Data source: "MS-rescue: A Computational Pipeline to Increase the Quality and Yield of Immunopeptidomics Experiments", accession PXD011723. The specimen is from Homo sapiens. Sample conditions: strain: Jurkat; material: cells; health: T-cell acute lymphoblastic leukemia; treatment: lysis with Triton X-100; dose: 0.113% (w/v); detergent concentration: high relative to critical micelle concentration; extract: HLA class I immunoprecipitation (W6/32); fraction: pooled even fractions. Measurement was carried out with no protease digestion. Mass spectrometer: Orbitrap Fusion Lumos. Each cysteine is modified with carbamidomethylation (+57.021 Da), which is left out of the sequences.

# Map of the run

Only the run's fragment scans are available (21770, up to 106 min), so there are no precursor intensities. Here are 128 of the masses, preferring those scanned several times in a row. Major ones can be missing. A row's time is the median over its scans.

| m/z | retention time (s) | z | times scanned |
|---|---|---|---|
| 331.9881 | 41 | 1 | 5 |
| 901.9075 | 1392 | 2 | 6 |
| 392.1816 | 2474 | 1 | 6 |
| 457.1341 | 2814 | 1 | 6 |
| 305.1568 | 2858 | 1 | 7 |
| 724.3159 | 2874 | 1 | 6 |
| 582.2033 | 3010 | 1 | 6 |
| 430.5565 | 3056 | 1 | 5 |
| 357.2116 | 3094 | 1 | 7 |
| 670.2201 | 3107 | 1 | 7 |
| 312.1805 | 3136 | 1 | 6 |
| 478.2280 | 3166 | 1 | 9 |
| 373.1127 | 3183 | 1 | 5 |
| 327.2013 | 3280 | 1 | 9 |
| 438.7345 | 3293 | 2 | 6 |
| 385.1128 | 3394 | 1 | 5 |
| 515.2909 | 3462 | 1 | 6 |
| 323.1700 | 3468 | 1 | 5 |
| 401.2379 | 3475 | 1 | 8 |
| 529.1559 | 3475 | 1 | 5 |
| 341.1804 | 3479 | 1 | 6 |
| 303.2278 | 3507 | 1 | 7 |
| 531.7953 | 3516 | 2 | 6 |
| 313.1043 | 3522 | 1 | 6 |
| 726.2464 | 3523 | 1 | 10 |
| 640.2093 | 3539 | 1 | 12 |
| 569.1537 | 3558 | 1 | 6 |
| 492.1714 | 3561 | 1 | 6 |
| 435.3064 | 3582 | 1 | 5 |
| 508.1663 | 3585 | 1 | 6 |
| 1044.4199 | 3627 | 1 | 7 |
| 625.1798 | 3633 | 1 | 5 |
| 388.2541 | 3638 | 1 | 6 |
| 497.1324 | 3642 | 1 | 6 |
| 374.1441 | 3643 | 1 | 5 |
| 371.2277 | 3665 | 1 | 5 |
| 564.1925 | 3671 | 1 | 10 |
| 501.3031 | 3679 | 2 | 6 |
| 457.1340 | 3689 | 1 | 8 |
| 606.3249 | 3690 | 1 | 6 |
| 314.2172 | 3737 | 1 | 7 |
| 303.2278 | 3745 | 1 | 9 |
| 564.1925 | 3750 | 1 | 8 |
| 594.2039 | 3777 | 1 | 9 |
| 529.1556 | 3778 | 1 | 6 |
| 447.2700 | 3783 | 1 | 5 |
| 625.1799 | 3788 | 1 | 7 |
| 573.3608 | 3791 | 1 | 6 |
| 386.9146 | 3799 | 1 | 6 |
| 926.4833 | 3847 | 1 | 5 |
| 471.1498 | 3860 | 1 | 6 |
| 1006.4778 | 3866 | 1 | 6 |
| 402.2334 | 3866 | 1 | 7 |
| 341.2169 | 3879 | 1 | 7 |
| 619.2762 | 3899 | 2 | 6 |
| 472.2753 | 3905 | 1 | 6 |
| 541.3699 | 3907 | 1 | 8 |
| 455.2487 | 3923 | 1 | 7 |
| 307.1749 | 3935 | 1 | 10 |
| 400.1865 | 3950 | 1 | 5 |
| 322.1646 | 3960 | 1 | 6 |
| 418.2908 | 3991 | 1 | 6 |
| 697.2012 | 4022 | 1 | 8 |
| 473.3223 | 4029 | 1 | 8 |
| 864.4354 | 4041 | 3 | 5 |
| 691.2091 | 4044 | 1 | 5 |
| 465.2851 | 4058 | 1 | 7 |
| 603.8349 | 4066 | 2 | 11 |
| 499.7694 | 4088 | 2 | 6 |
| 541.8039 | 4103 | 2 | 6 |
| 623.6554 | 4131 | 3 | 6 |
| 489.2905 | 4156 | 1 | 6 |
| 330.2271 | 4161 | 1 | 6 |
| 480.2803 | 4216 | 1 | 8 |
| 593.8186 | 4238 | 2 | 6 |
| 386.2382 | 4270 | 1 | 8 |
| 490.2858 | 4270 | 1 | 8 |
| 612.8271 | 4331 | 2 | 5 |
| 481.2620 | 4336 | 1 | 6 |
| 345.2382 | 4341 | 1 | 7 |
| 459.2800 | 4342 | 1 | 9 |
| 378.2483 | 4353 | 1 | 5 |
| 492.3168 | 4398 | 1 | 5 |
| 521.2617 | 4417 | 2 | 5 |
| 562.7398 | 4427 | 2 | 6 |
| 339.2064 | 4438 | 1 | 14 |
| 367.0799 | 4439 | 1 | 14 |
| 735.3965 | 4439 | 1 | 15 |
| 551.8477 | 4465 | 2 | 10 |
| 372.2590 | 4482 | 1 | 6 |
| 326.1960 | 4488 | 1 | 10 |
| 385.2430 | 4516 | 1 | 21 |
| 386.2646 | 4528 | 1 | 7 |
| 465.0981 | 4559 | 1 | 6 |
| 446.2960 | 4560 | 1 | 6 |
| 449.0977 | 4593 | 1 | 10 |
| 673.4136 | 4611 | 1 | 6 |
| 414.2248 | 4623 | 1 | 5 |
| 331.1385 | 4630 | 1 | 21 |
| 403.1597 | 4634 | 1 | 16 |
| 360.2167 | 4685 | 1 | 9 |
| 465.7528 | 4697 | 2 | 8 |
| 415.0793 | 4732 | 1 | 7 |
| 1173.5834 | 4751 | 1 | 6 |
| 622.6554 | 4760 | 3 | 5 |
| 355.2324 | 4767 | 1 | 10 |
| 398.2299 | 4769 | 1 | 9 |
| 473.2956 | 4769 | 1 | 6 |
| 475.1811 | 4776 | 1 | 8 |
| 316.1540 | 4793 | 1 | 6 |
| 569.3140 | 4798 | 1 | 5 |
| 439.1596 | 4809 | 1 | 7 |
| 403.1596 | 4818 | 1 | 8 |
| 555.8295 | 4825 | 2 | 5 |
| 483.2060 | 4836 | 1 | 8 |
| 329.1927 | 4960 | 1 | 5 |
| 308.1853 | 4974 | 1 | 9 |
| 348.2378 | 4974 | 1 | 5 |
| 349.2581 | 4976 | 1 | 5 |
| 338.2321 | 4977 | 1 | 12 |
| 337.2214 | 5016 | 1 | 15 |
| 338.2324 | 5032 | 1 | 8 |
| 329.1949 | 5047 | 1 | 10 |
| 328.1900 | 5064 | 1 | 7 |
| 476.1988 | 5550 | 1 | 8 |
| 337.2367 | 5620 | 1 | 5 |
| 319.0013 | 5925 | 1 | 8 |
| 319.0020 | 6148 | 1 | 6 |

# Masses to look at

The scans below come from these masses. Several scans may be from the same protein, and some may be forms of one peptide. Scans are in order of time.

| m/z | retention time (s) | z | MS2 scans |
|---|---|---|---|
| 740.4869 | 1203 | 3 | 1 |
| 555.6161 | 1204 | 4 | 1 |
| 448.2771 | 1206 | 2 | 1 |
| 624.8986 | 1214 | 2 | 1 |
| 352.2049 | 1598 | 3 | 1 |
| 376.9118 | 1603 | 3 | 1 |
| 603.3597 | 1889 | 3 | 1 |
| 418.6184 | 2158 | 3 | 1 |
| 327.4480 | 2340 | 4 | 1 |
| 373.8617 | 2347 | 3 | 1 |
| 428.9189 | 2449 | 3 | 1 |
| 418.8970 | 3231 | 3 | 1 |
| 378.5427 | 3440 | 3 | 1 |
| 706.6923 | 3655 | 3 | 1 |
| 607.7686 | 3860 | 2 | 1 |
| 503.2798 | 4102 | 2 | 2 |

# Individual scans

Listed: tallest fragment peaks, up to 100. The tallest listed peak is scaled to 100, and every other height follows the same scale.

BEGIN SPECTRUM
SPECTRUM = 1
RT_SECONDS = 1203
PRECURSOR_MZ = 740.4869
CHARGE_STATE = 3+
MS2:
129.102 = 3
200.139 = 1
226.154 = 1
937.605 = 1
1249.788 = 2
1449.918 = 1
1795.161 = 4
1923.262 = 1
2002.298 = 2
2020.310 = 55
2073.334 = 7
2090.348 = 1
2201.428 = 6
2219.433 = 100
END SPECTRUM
Assignment: AKPKSGKPKVTKAKKAAPKKK
Certainty: 90%
Could also be: n/a
Protein: Histone H1.3 (H1-3, P16402)
Interpreted peaks: 129.102 is y1-18 | 200.139 is b2 | 1449.918 is b14 | 1795.161 is y17 | 1923.262 is y18 | 2002.298 is y19-18 | 2020.310 is y19 | 2073.334 is b20 | 2219.433 is precursor

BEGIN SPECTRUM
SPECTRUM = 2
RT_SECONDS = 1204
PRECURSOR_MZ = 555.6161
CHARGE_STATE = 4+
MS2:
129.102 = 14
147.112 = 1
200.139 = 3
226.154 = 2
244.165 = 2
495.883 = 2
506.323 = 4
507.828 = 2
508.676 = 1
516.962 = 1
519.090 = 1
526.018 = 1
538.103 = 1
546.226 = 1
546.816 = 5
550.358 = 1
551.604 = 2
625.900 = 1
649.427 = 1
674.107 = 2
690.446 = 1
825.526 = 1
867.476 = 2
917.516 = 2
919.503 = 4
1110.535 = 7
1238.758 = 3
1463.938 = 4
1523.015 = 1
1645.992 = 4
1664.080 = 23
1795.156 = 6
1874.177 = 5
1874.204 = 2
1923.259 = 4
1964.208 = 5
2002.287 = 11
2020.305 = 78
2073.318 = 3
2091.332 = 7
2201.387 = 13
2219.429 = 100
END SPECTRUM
The same neutral mass as scan 1, at another charge and at about the same time. The peaks in common include scan 1's b2, b20, y17, y18 and y19.
Assignment: AKPKSGKPKVTKAKKAAPKKK
Certainty: 90%
Could also be: n/a
Protein: Histone H1.3 (H1-3, P16402)
Interpreted peaks: 129.102 is y1-18 | 147.112 is y1 | 200.139 is b2 | 550.358 is b16^3 | 625.900 is b12^2 | 674.107 is y19^3 | 1523.015 is y14 | 1795.156 is y17 | 1923.259 is y18 | 2002.287 is y19-18 | 2020.305 is y19 | 2073.318 is b20 | 2219.429 is precursor

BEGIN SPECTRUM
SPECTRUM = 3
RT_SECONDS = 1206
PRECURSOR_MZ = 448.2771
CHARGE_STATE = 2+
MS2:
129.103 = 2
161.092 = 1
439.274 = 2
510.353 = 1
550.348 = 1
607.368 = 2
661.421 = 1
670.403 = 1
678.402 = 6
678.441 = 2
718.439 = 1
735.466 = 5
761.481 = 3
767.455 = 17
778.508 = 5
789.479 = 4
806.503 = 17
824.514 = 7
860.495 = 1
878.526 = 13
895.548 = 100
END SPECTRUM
Assignment: KPRKPAGAA
Certainty: 99%
Could also be: n/a
Protein: Histone H1.3 (H1-3, P16402)
Interpreted peaks: 161.092 is y2 | 439.274 is precursor-18^2 | 510.353 is b4 | 550.348 is int PRKPA | 607.368 is int PRKPAG | 661.421 is b6-17 | 670.403 is y7 | 678.441 is b6 | 718.439 is b7-17 | 735.466 is b7 | 767.455 is y8 | 778.508 is a8 | 789.479 is b8-17 | 806.503 is b8 | 895.548 is precursor

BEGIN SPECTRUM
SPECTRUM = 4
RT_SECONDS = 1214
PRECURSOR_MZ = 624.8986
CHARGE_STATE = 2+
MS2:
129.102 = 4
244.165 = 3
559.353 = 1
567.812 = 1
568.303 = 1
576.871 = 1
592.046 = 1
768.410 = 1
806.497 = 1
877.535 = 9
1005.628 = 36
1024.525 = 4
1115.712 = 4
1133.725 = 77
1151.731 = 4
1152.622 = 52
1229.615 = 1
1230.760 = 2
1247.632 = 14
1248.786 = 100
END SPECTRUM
Assignment: KPRKPAGAAKKP
Certainty: 90%
Could also be: n/a
Protein: Histone H1.3 (H1-3, P16402)
Interpreted peaks: 244.165 is y2 | 806.497 is b8 | 877.535 is b9 | 1005.628 is b10 | 1115.712 is b11-18 | 1133.725 is b11 | 1248.786 is precursor

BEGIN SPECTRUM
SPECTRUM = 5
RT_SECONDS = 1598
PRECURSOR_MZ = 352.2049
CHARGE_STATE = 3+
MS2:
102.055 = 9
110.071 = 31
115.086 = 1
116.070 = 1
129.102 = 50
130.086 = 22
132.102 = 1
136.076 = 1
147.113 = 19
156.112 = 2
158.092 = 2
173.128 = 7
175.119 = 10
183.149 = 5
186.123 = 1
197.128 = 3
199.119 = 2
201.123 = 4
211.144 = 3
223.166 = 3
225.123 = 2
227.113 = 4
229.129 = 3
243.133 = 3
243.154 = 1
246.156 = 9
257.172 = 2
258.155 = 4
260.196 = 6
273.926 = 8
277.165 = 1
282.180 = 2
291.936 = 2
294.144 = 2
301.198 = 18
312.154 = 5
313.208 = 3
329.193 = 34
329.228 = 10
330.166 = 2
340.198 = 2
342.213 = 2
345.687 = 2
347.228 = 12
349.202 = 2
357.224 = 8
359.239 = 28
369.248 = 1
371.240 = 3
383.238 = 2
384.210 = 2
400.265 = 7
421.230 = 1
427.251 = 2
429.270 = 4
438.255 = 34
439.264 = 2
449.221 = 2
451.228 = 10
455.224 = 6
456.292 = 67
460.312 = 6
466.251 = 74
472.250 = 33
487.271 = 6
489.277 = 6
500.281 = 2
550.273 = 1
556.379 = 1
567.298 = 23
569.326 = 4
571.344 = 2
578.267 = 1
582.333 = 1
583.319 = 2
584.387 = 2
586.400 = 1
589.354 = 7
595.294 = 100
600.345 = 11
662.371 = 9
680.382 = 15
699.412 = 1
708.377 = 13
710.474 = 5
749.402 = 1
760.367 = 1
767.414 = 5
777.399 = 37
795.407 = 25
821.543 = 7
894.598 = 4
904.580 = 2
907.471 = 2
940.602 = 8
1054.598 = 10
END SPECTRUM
Assignment: RTAHEISLK
Certainty: 99%
Could also be: n/a
Protein: Nuclear receptor corepressor 1 (NCOR1, O75376)
Interpreted peaks: 102.055 is immonium E | 110.071 is immonium H | 129.102 is y1-18 | 130.086 is y1-17 | 147.113 is y1 | 173.128 is int IS-28 | 201.123 is int IS | 225.123 is int EI-18 | 243.133 is int EI | 258.155 is b2 | 260.196 is y2 | 301.198 is a3 | 312.154 is int EIS-18 | 329.193 is b3 | 330.166 is int EIS | 345.687 is b6-18^2 | 347.228 is y3 | 438.255 is a4 | 449.221 is b4-17 | 451.228 is int AHEI | 460.312 is y4 | 466.251 is b4 | 567.298 is a5 | 571.344 is y5-18 | 578.267 is b5-17 | 589.354 is y5 | 595.294 is b5 | 680.382 is a6 | 708.377 is b6 | 767.414 is a7 | 777.399 is b7-18 | 795.407 is b7 | 1054.598 is precursor

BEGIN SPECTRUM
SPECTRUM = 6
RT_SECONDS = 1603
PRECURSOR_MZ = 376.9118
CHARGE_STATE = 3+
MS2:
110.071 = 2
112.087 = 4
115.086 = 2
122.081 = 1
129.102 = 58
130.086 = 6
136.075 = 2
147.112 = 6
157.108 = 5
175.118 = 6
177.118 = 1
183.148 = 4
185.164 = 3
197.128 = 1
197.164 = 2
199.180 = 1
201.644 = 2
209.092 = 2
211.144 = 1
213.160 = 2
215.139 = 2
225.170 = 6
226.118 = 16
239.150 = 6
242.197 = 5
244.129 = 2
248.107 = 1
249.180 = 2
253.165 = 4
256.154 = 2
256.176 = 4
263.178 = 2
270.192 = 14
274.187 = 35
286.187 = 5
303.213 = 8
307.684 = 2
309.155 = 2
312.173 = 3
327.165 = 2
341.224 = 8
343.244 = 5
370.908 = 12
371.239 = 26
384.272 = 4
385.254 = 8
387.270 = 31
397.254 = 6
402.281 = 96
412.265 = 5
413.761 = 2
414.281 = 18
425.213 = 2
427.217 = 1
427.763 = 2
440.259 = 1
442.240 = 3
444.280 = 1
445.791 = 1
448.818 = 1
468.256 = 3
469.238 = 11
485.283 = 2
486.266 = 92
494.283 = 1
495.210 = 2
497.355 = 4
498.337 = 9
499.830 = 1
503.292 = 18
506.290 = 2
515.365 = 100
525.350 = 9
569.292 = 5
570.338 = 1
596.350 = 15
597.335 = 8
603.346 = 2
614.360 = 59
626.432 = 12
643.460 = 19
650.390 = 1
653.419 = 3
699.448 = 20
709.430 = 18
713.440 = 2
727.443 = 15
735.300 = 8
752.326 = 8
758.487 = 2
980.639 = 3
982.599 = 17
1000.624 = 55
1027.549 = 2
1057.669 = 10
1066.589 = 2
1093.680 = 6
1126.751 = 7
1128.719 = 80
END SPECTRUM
Assignment: RLTDKIVRK
Certainty: 99%
Could also be: n/a
Protein: Dimethyladenosine transferase 1, mitochondrial (TFB1M, Q8WVM0)
Interpreted peaks: 112.087 is immonium R-17 | 129.102 is y1-18 | 130.086 is y1-17 | 147.112 is y1 | 177.118 is b3-18^2 | 185.164 is int IV-28 | 197.128 is int LT-18 | 201.644 is y3^2 | 213.160 is int IV | 215.139 is int LT | 242.197 is a2 | 244.129 is int DK | 253.165 is b2-17 | 256.176 is int VR | 270.192 is b2 | 286.187 is y2-17 | 303.213 is y2 | 307.684 is b5^2 | 343.244 is a3 | 370.908 is precursor-18^3 | 371.239 is b3 | 384.272 is y3-18 | 385.254 is y3-17 | 402.281 is y3 | 413.761 is b7^2 | 468.256 is b4-18 | 469.238 is b4-17 | 486.266 is b4 | 497.355 is y4-18 | 498.337 is y4-17 | 515.365 is y4 | 596.350 is b5-18 | 597.335 is b5-17 | 614.360 is b5 | 626.432 is y5-17 | 643.460 is y5 | 699.448 is a6 | 709.430 is b6-18 | 727.443 is b6 | 758.487 is y6 | 1128.719 is precursor

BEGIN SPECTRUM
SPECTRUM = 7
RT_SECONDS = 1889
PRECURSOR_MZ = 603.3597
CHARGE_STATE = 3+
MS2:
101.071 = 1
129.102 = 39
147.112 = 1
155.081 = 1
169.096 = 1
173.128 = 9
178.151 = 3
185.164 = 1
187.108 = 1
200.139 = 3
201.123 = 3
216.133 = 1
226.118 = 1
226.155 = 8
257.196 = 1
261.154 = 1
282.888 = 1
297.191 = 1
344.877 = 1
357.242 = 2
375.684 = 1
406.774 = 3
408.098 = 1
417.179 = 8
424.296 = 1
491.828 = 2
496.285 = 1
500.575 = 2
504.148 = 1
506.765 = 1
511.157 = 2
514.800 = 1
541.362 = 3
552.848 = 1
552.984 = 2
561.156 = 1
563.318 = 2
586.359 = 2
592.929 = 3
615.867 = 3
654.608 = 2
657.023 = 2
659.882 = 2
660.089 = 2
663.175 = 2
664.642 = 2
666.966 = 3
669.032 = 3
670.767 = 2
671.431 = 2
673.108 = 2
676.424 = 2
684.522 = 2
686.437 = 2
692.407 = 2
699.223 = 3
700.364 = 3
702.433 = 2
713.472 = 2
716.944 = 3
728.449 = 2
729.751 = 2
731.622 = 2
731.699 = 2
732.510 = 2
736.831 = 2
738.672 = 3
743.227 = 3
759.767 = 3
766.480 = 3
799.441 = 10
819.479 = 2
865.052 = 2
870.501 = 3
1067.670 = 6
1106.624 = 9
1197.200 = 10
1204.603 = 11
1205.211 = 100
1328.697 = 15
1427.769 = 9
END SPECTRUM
Assignment: no reliable match

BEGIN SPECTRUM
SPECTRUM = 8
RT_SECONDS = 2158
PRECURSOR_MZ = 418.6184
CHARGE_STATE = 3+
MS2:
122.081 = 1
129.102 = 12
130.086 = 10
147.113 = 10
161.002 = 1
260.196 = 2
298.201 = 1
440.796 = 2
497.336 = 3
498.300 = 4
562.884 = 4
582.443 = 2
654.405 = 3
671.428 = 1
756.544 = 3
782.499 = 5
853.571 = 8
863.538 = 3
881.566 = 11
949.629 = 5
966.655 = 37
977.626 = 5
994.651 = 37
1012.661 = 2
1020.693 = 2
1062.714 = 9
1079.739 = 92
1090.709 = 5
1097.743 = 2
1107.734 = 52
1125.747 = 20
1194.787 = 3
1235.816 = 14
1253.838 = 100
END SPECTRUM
Assignment: RLLDRKVLLK
Certainty: 99%
Could also be: n/a
Protein: Golgi phosphoprotein 3-like (GOLPH3L, Q9H4A5)
Interpreted peaks: 129.102 is y1-18 | 130.086 is y1-17 | 147.113 is y1 | 260.196 is y2 | 498.300 is b4 | 654.405 is b5 | 756.544 is y6 | 782.499 is b6 | 853.571 is a7 | 881.566 is b7 | 966.655 is a8 | 977.626 is b8-17 | 994.651 is b8 | 1079.739 is a9 | 1090.709 is b9-17 | 1097.743 is y9 | 1107.734 is b9 | 1253.838 is precursor

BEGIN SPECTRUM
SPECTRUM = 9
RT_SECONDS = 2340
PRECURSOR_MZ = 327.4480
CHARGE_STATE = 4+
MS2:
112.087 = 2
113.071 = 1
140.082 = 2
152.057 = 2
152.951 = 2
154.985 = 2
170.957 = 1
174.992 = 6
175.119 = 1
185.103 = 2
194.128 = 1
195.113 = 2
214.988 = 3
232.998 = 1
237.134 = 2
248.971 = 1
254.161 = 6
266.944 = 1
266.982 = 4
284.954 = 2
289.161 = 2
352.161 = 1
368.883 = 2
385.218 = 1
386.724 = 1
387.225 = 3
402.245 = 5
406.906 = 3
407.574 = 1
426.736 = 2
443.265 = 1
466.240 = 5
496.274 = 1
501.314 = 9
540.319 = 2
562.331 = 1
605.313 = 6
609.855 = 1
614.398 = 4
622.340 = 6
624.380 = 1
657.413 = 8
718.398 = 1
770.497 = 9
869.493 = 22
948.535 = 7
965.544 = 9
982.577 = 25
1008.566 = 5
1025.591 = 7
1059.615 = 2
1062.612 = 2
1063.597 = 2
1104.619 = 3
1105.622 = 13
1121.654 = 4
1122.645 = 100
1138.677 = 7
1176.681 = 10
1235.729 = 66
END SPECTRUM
Assignment: APRPDRLVNRL
Certainty: 99%
Could also be: n/a
Protein: Cold shock domain-containing protein E1 (CSDE1, O75534)
Interpreted peaks: 112.087 is immonium R-17 | 385.218 is y3-17 | 402.245 is y3 | 443.265 is y7^2 | 466.240 is int PRPD | 501.314 is y4 | 609.855 is y10-17^2 | 614.398 is y5 | 622.340 is int PRPDR | 770.497 is y6 | 965.544 is y8-17 | 982.577 is y8 | 1121.654 is y9-17 | 1138.677 is y9 | 1235.729 is y10

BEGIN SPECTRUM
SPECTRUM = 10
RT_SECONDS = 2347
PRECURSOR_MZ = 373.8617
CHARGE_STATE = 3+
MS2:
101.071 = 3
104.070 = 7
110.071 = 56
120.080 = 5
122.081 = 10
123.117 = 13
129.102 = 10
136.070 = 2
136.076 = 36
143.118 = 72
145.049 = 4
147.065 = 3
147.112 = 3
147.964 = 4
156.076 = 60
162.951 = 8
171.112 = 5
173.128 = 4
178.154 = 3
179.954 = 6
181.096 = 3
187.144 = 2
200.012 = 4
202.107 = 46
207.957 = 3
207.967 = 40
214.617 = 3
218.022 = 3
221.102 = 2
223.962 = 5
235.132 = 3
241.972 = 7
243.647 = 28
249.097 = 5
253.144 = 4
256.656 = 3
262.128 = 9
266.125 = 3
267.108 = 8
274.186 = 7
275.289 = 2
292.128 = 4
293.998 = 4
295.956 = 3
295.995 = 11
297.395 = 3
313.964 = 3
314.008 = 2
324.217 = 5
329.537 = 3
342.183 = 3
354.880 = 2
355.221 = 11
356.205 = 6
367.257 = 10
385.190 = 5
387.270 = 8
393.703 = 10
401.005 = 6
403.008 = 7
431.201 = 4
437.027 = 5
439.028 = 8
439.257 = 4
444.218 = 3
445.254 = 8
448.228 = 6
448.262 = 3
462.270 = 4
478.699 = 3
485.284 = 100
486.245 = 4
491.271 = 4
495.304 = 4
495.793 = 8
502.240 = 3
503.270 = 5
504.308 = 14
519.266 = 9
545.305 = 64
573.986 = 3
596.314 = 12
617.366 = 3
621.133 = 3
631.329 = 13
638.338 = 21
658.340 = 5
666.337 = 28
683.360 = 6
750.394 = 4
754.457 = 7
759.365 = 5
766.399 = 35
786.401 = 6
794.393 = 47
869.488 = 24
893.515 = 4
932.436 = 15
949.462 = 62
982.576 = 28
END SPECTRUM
Assignment: GLYQRAFQH
Certainty: 99%
Could also be: n/a
Protein: DNA-dependent protein kinase catalytic subunit (PRKDC, P78527)
Interpreted peaks: 101.071 is immonium Q | 110.071 is immonium H | 120.080 is immonium F | 136.076 is immonium Y | 143.118 is a2 | 156.076 is y1 | 171.112 is b2 | 266.125 is y2-18 | 267.108 is y2-17 | 356.205 is int QRA | 385.190 is y6-17^2 | 393.703 is y6^2 | 431.201 is y3 | 448.228 is int YQR | 502.240 is y4 | 503.270 is int QRAF | 519.266 is int YQRA | 658.340 is y5 | 786.401 is y6 | 932.436 is y7-17 | 949.462 is y7

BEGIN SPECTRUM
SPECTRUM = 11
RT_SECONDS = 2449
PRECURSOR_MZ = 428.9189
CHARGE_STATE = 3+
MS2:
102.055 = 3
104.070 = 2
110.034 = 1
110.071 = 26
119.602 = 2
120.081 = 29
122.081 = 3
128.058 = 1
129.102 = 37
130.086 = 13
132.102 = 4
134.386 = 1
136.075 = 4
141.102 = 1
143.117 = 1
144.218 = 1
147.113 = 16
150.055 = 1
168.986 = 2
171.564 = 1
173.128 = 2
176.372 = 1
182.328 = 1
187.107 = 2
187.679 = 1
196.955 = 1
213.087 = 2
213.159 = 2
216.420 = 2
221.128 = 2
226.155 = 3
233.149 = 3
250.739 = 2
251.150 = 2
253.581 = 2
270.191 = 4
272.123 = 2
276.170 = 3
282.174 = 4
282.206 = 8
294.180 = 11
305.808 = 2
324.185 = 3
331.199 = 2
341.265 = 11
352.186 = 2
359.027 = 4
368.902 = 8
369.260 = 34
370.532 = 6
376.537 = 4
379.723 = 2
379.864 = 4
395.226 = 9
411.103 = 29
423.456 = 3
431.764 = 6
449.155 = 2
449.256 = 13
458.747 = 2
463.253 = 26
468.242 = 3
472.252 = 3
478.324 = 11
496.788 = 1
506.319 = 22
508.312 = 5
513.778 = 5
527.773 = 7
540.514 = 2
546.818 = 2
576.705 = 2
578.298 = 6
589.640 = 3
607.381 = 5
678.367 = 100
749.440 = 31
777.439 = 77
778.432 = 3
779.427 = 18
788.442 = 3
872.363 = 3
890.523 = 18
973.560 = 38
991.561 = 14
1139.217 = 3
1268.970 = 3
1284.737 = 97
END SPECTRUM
Assignment: RIVHGDVLTFK
Certainty: 99%
Could also be: n/a
Protein: Dimethyladenosine transferase 1, mitochondrial (TFB1M, Q8WVM0)
Interpreted peaks: 110.071 is immonium H | 120.081 is immonium F | 129.102 is y1-18 | 130.086 is y1-17 | 147.113 is y1 | 213.159 is int IV | 270.191 is b2 | 272.123 is int GDV | 276.170 is y2-18 | 282.174 is b5^2 | 294.180 is y2 | 341.265 is a3 | 369.260 is b3 | 395.226 is y3 | 458.747 is y8^2 | 478.324 is a4 | 506.319 is b4 | 508.312 is y4 | 607.381 is y5 | 678.367 is b6 | 749.440 is a7 | 777.439 is b7 | 779.427 is y7 | 890.523 is b8 | 973.560 is b9-18 | 991.561 is b9 | 1284.737 is precursor

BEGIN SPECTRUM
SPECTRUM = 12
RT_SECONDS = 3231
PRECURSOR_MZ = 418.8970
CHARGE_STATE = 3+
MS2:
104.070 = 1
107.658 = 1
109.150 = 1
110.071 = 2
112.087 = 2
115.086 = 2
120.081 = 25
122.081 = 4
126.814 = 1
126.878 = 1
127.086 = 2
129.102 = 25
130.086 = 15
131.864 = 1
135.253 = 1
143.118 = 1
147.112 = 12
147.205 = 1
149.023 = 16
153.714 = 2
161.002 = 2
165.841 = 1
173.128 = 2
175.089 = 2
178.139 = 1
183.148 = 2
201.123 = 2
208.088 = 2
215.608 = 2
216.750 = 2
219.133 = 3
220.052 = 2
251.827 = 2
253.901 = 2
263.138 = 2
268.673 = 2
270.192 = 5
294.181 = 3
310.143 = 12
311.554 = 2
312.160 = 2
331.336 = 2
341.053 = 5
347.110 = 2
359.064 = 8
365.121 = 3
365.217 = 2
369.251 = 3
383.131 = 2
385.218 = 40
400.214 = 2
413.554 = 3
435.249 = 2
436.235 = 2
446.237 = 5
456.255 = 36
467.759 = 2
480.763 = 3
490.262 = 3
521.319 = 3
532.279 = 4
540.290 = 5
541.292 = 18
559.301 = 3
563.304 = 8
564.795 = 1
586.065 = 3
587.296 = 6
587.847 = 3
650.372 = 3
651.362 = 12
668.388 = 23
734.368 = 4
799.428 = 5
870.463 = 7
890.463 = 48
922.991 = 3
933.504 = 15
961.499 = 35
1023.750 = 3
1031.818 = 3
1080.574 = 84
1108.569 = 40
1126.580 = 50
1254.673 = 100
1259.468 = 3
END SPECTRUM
Assignment: RLDAMFRAFK
Certainty: 99%
Could also be: n/a
Protein: Calpain small subunit 1 (CAPNS1, P04632) (or a close relative)
Interpreted peaks: 112.087 is immonium R-17 | 120.081 is immonium F | 127.086 is b2-17^2 | 129.102 is y1-18 | 130.086 is y1-17 | 147.112 is y1 | 270.192 is b2 | 294.181 is y2 | 365.217 is y3 | 385.218 is b3 | 400.214 is y6^2 | 456.255 is b4 | 521.319 is y4 | 559.301 is a5 | 587.296 is b5 | 651.362 is y5-17 | 668.388 is y5 | 734.368 is b6 | 799.428 is y6 | 870.463 is y7 | 890.463 is b7 | 933.504 is a8 | 961.499 is b8 | 1080.574 is a9 | 1108.569 is b9 | 1254.673 is precursor

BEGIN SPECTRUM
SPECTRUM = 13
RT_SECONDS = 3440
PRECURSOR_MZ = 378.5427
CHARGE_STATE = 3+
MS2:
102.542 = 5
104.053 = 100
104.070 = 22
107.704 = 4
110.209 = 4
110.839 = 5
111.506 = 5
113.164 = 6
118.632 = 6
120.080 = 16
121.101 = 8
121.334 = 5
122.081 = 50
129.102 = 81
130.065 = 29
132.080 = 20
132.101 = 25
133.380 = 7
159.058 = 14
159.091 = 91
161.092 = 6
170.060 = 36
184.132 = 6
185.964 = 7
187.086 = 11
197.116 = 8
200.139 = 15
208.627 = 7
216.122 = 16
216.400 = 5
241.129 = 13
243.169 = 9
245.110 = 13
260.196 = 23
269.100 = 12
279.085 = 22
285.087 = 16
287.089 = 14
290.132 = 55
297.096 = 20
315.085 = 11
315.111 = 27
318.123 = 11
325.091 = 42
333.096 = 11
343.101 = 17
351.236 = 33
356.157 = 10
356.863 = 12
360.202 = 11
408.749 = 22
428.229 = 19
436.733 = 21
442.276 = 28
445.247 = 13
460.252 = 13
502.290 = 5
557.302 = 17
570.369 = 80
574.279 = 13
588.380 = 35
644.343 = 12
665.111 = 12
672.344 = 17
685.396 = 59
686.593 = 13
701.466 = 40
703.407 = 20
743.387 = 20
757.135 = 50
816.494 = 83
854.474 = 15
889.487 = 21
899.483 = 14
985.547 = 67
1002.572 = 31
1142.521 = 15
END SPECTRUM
Assignment: MWDTRIAKL
Certainty: 99%
Could also be: n/a
Protein: DNA replication complex GINS protein PSF2 (GINS2, Q9Y248)
Interpreted peaks: 104.053 is immonium M | 132.101 is y1 | 159.091 is immonium W | 243.169 is y2-17 | 260.196 is y2 | 290.132 is a2 | 318.123 is b2 | 351.236 is y6^2 | 408.749 is y7^2 | 442.276 is int TRIA | 701.466 is y6 | 816.494 is y7 | 985.547 is y8-17 | 1002.572 is y8

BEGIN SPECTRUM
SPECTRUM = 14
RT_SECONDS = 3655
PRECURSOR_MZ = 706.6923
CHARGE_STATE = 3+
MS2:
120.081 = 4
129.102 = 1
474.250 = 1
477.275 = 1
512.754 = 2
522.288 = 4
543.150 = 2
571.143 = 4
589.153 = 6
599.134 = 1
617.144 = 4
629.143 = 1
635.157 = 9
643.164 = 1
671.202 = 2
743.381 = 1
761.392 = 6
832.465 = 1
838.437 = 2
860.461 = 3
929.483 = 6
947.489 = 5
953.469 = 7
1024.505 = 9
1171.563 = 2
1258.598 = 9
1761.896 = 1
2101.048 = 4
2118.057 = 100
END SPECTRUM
Assignment: RLYGPSSVSFADDFVRSSK
Certainty: 90%
Could also be: n/a
Protein: Serpin H1 (SERPINH1, P50454)
Interpreted peaks: 120.081 is immonium F | 129.102 is y1-18 | 474.250 is b9^2 | 477.275 is y4 | 512.754 is y9^2 | 743.381 is b7-18 | 761.392 is b7 | 832.465 is a8 | 838.437 is y7 | 860.461 is b8 | 929.483 is b9-18 | 947.489 is b9 | 953.469 is y8 | 1024.505 is y9 | 1171.563 is y10 | 1258.598 is y11 | 2118.057 is precursor

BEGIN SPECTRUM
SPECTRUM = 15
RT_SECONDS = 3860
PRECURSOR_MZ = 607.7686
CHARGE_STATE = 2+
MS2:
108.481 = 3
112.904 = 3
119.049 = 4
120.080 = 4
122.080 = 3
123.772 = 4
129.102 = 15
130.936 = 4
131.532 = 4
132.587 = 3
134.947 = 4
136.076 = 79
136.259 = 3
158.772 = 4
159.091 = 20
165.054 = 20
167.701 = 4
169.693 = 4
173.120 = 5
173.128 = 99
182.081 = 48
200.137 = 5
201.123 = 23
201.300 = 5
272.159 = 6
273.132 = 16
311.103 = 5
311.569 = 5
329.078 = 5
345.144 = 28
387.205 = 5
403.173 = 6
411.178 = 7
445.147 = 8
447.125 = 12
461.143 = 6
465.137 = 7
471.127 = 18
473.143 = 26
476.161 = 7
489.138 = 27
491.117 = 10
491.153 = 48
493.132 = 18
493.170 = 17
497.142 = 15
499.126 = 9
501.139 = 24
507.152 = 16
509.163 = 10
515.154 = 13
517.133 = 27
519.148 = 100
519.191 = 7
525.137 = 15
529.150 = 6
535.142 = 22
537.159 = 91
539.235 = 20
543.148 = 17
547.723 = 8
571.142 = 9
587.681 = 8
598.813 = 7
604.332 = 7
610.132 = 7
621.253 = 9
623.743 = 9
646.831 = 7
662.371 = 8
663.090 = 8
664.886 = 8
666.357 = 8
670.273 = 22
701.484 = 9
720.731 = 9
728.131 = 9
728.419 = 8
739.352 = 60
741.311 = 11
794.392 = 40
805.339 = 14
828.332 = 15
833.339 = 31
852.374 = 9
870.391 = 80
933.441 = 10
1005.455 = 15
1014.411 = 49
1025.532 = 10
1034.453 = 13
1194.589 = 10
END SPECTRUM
Assignment: SIWSHQMYY
Certainty: 99%
Could also be: n/a
Protein: Transmembrane 9 superfamily member 2 (TM9SF2, Q99805)
Interpreted peaks: 136.076 is immonium Y | 159.091 is immonium W | 173.128 is a2 | 182.081 is y1 | 201.123 is b2 | 345.144 is y2 | 387.205 is b3 | 411.178 is int WSH | 539.235 is int WSHQ | 739.352 is b6 | 828.332 is y6 | 852.374 is b7-18 | 870.391 is b7 | 1014.411 is y7

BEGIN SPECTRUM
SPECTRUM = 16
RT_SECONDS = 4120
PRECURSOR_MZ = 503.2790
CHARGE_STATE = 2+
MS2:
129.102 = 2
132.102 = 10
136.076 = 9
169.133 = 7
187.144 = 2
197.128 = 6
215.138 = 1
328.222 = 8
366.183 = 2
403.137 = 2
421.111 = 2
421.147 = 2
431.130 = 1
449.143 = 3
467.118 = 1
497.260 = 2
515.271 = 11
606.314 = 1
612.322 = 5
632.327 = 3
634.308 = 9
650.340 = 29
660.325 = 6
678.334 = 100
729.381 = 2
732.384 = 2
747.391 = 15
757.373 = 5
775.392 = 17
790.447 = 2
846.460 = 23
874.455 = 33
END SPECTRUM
Assignment: ARWTYPVL
Certainty: 98%
Could also be: n/a
Protein: Elongator complex protein 6 (ELP6, Q0PNE2)
Interpreted peaks: 132.102 is y1 | 136.076 is immonium Y | 169.133 is int PV-28 | 197.128 is int PV | 328.222 is y3 | 497.260 is b4-18 | 515.271 is b4 | 650.340 is a5 | 660.325 is b5-18 | 678.334 is b5 | 747.391 is a6 | 757.373 is b6-18 | 775.392 is b6 | 846.460 is a7 | 874.455 is b7

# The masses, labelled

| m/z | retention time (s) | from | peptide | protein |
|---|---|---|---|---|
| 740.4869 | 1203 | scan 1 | AKPKSGKPKVTKAKKAAPKKK | H1-3 |
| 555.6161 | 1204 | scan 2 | AKPKSGKPKVTKAKKAAPKKK | H1-3 |
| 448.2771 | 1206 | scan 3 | KPRKPAGAA | H1-3 |
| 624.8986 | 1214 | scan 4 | KPRKPAGAAKKP | H1-3 |
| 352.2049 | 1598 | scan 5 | RTAHEISLK | NCOR1 |
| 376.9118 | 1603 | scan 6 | RLTDKIVRK | TFB1M |
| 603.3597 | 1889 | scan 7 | unassigned | - |
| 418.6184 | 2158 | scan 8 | RLLDRKVLLK | GOLPH3L |
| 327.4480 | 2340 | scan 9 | APRPDRLVNRL | CSDE1 |
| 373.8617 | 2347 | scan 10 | GLYQRAFQH | PRKDC |
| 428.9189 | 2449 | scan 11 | RIVHGDVLTFK | TFB1M |
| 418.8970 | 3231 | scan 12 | RLDAMFRAFK | CAPNS1 (or a close relative) |
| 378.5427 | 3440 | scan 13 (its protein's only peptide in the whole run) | MWDTRIAKL | GINS2 (rests on one peptide) |
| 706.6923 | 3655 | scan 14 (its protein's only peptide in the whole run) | RLYGPSSVSFADDFVRSSK | SERPINH1 (rests on one peptide) |
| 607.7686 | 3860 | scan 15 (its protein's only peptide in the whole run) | SIWSHQMYY | TM9SF2 (rests on one peptide) |
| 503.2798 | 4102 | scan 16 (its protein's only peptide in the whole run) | ARWTYPVL | ELP6 (rests on one peptide) |

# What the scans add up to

- Scans 1, 2, 3 and 4: 3 peptides of Histone H1.3 (H1-3, P16402). These scans cover residues 128-139 and 201-221 of its 221 residues.
- Scans 6 and 11: 2 peptides of Dimethyladenosine transferase 1, mitochondrial (TFB1M, Q8WVM0). These scans cover residues 42-50 and 106-116 of its 346 residues.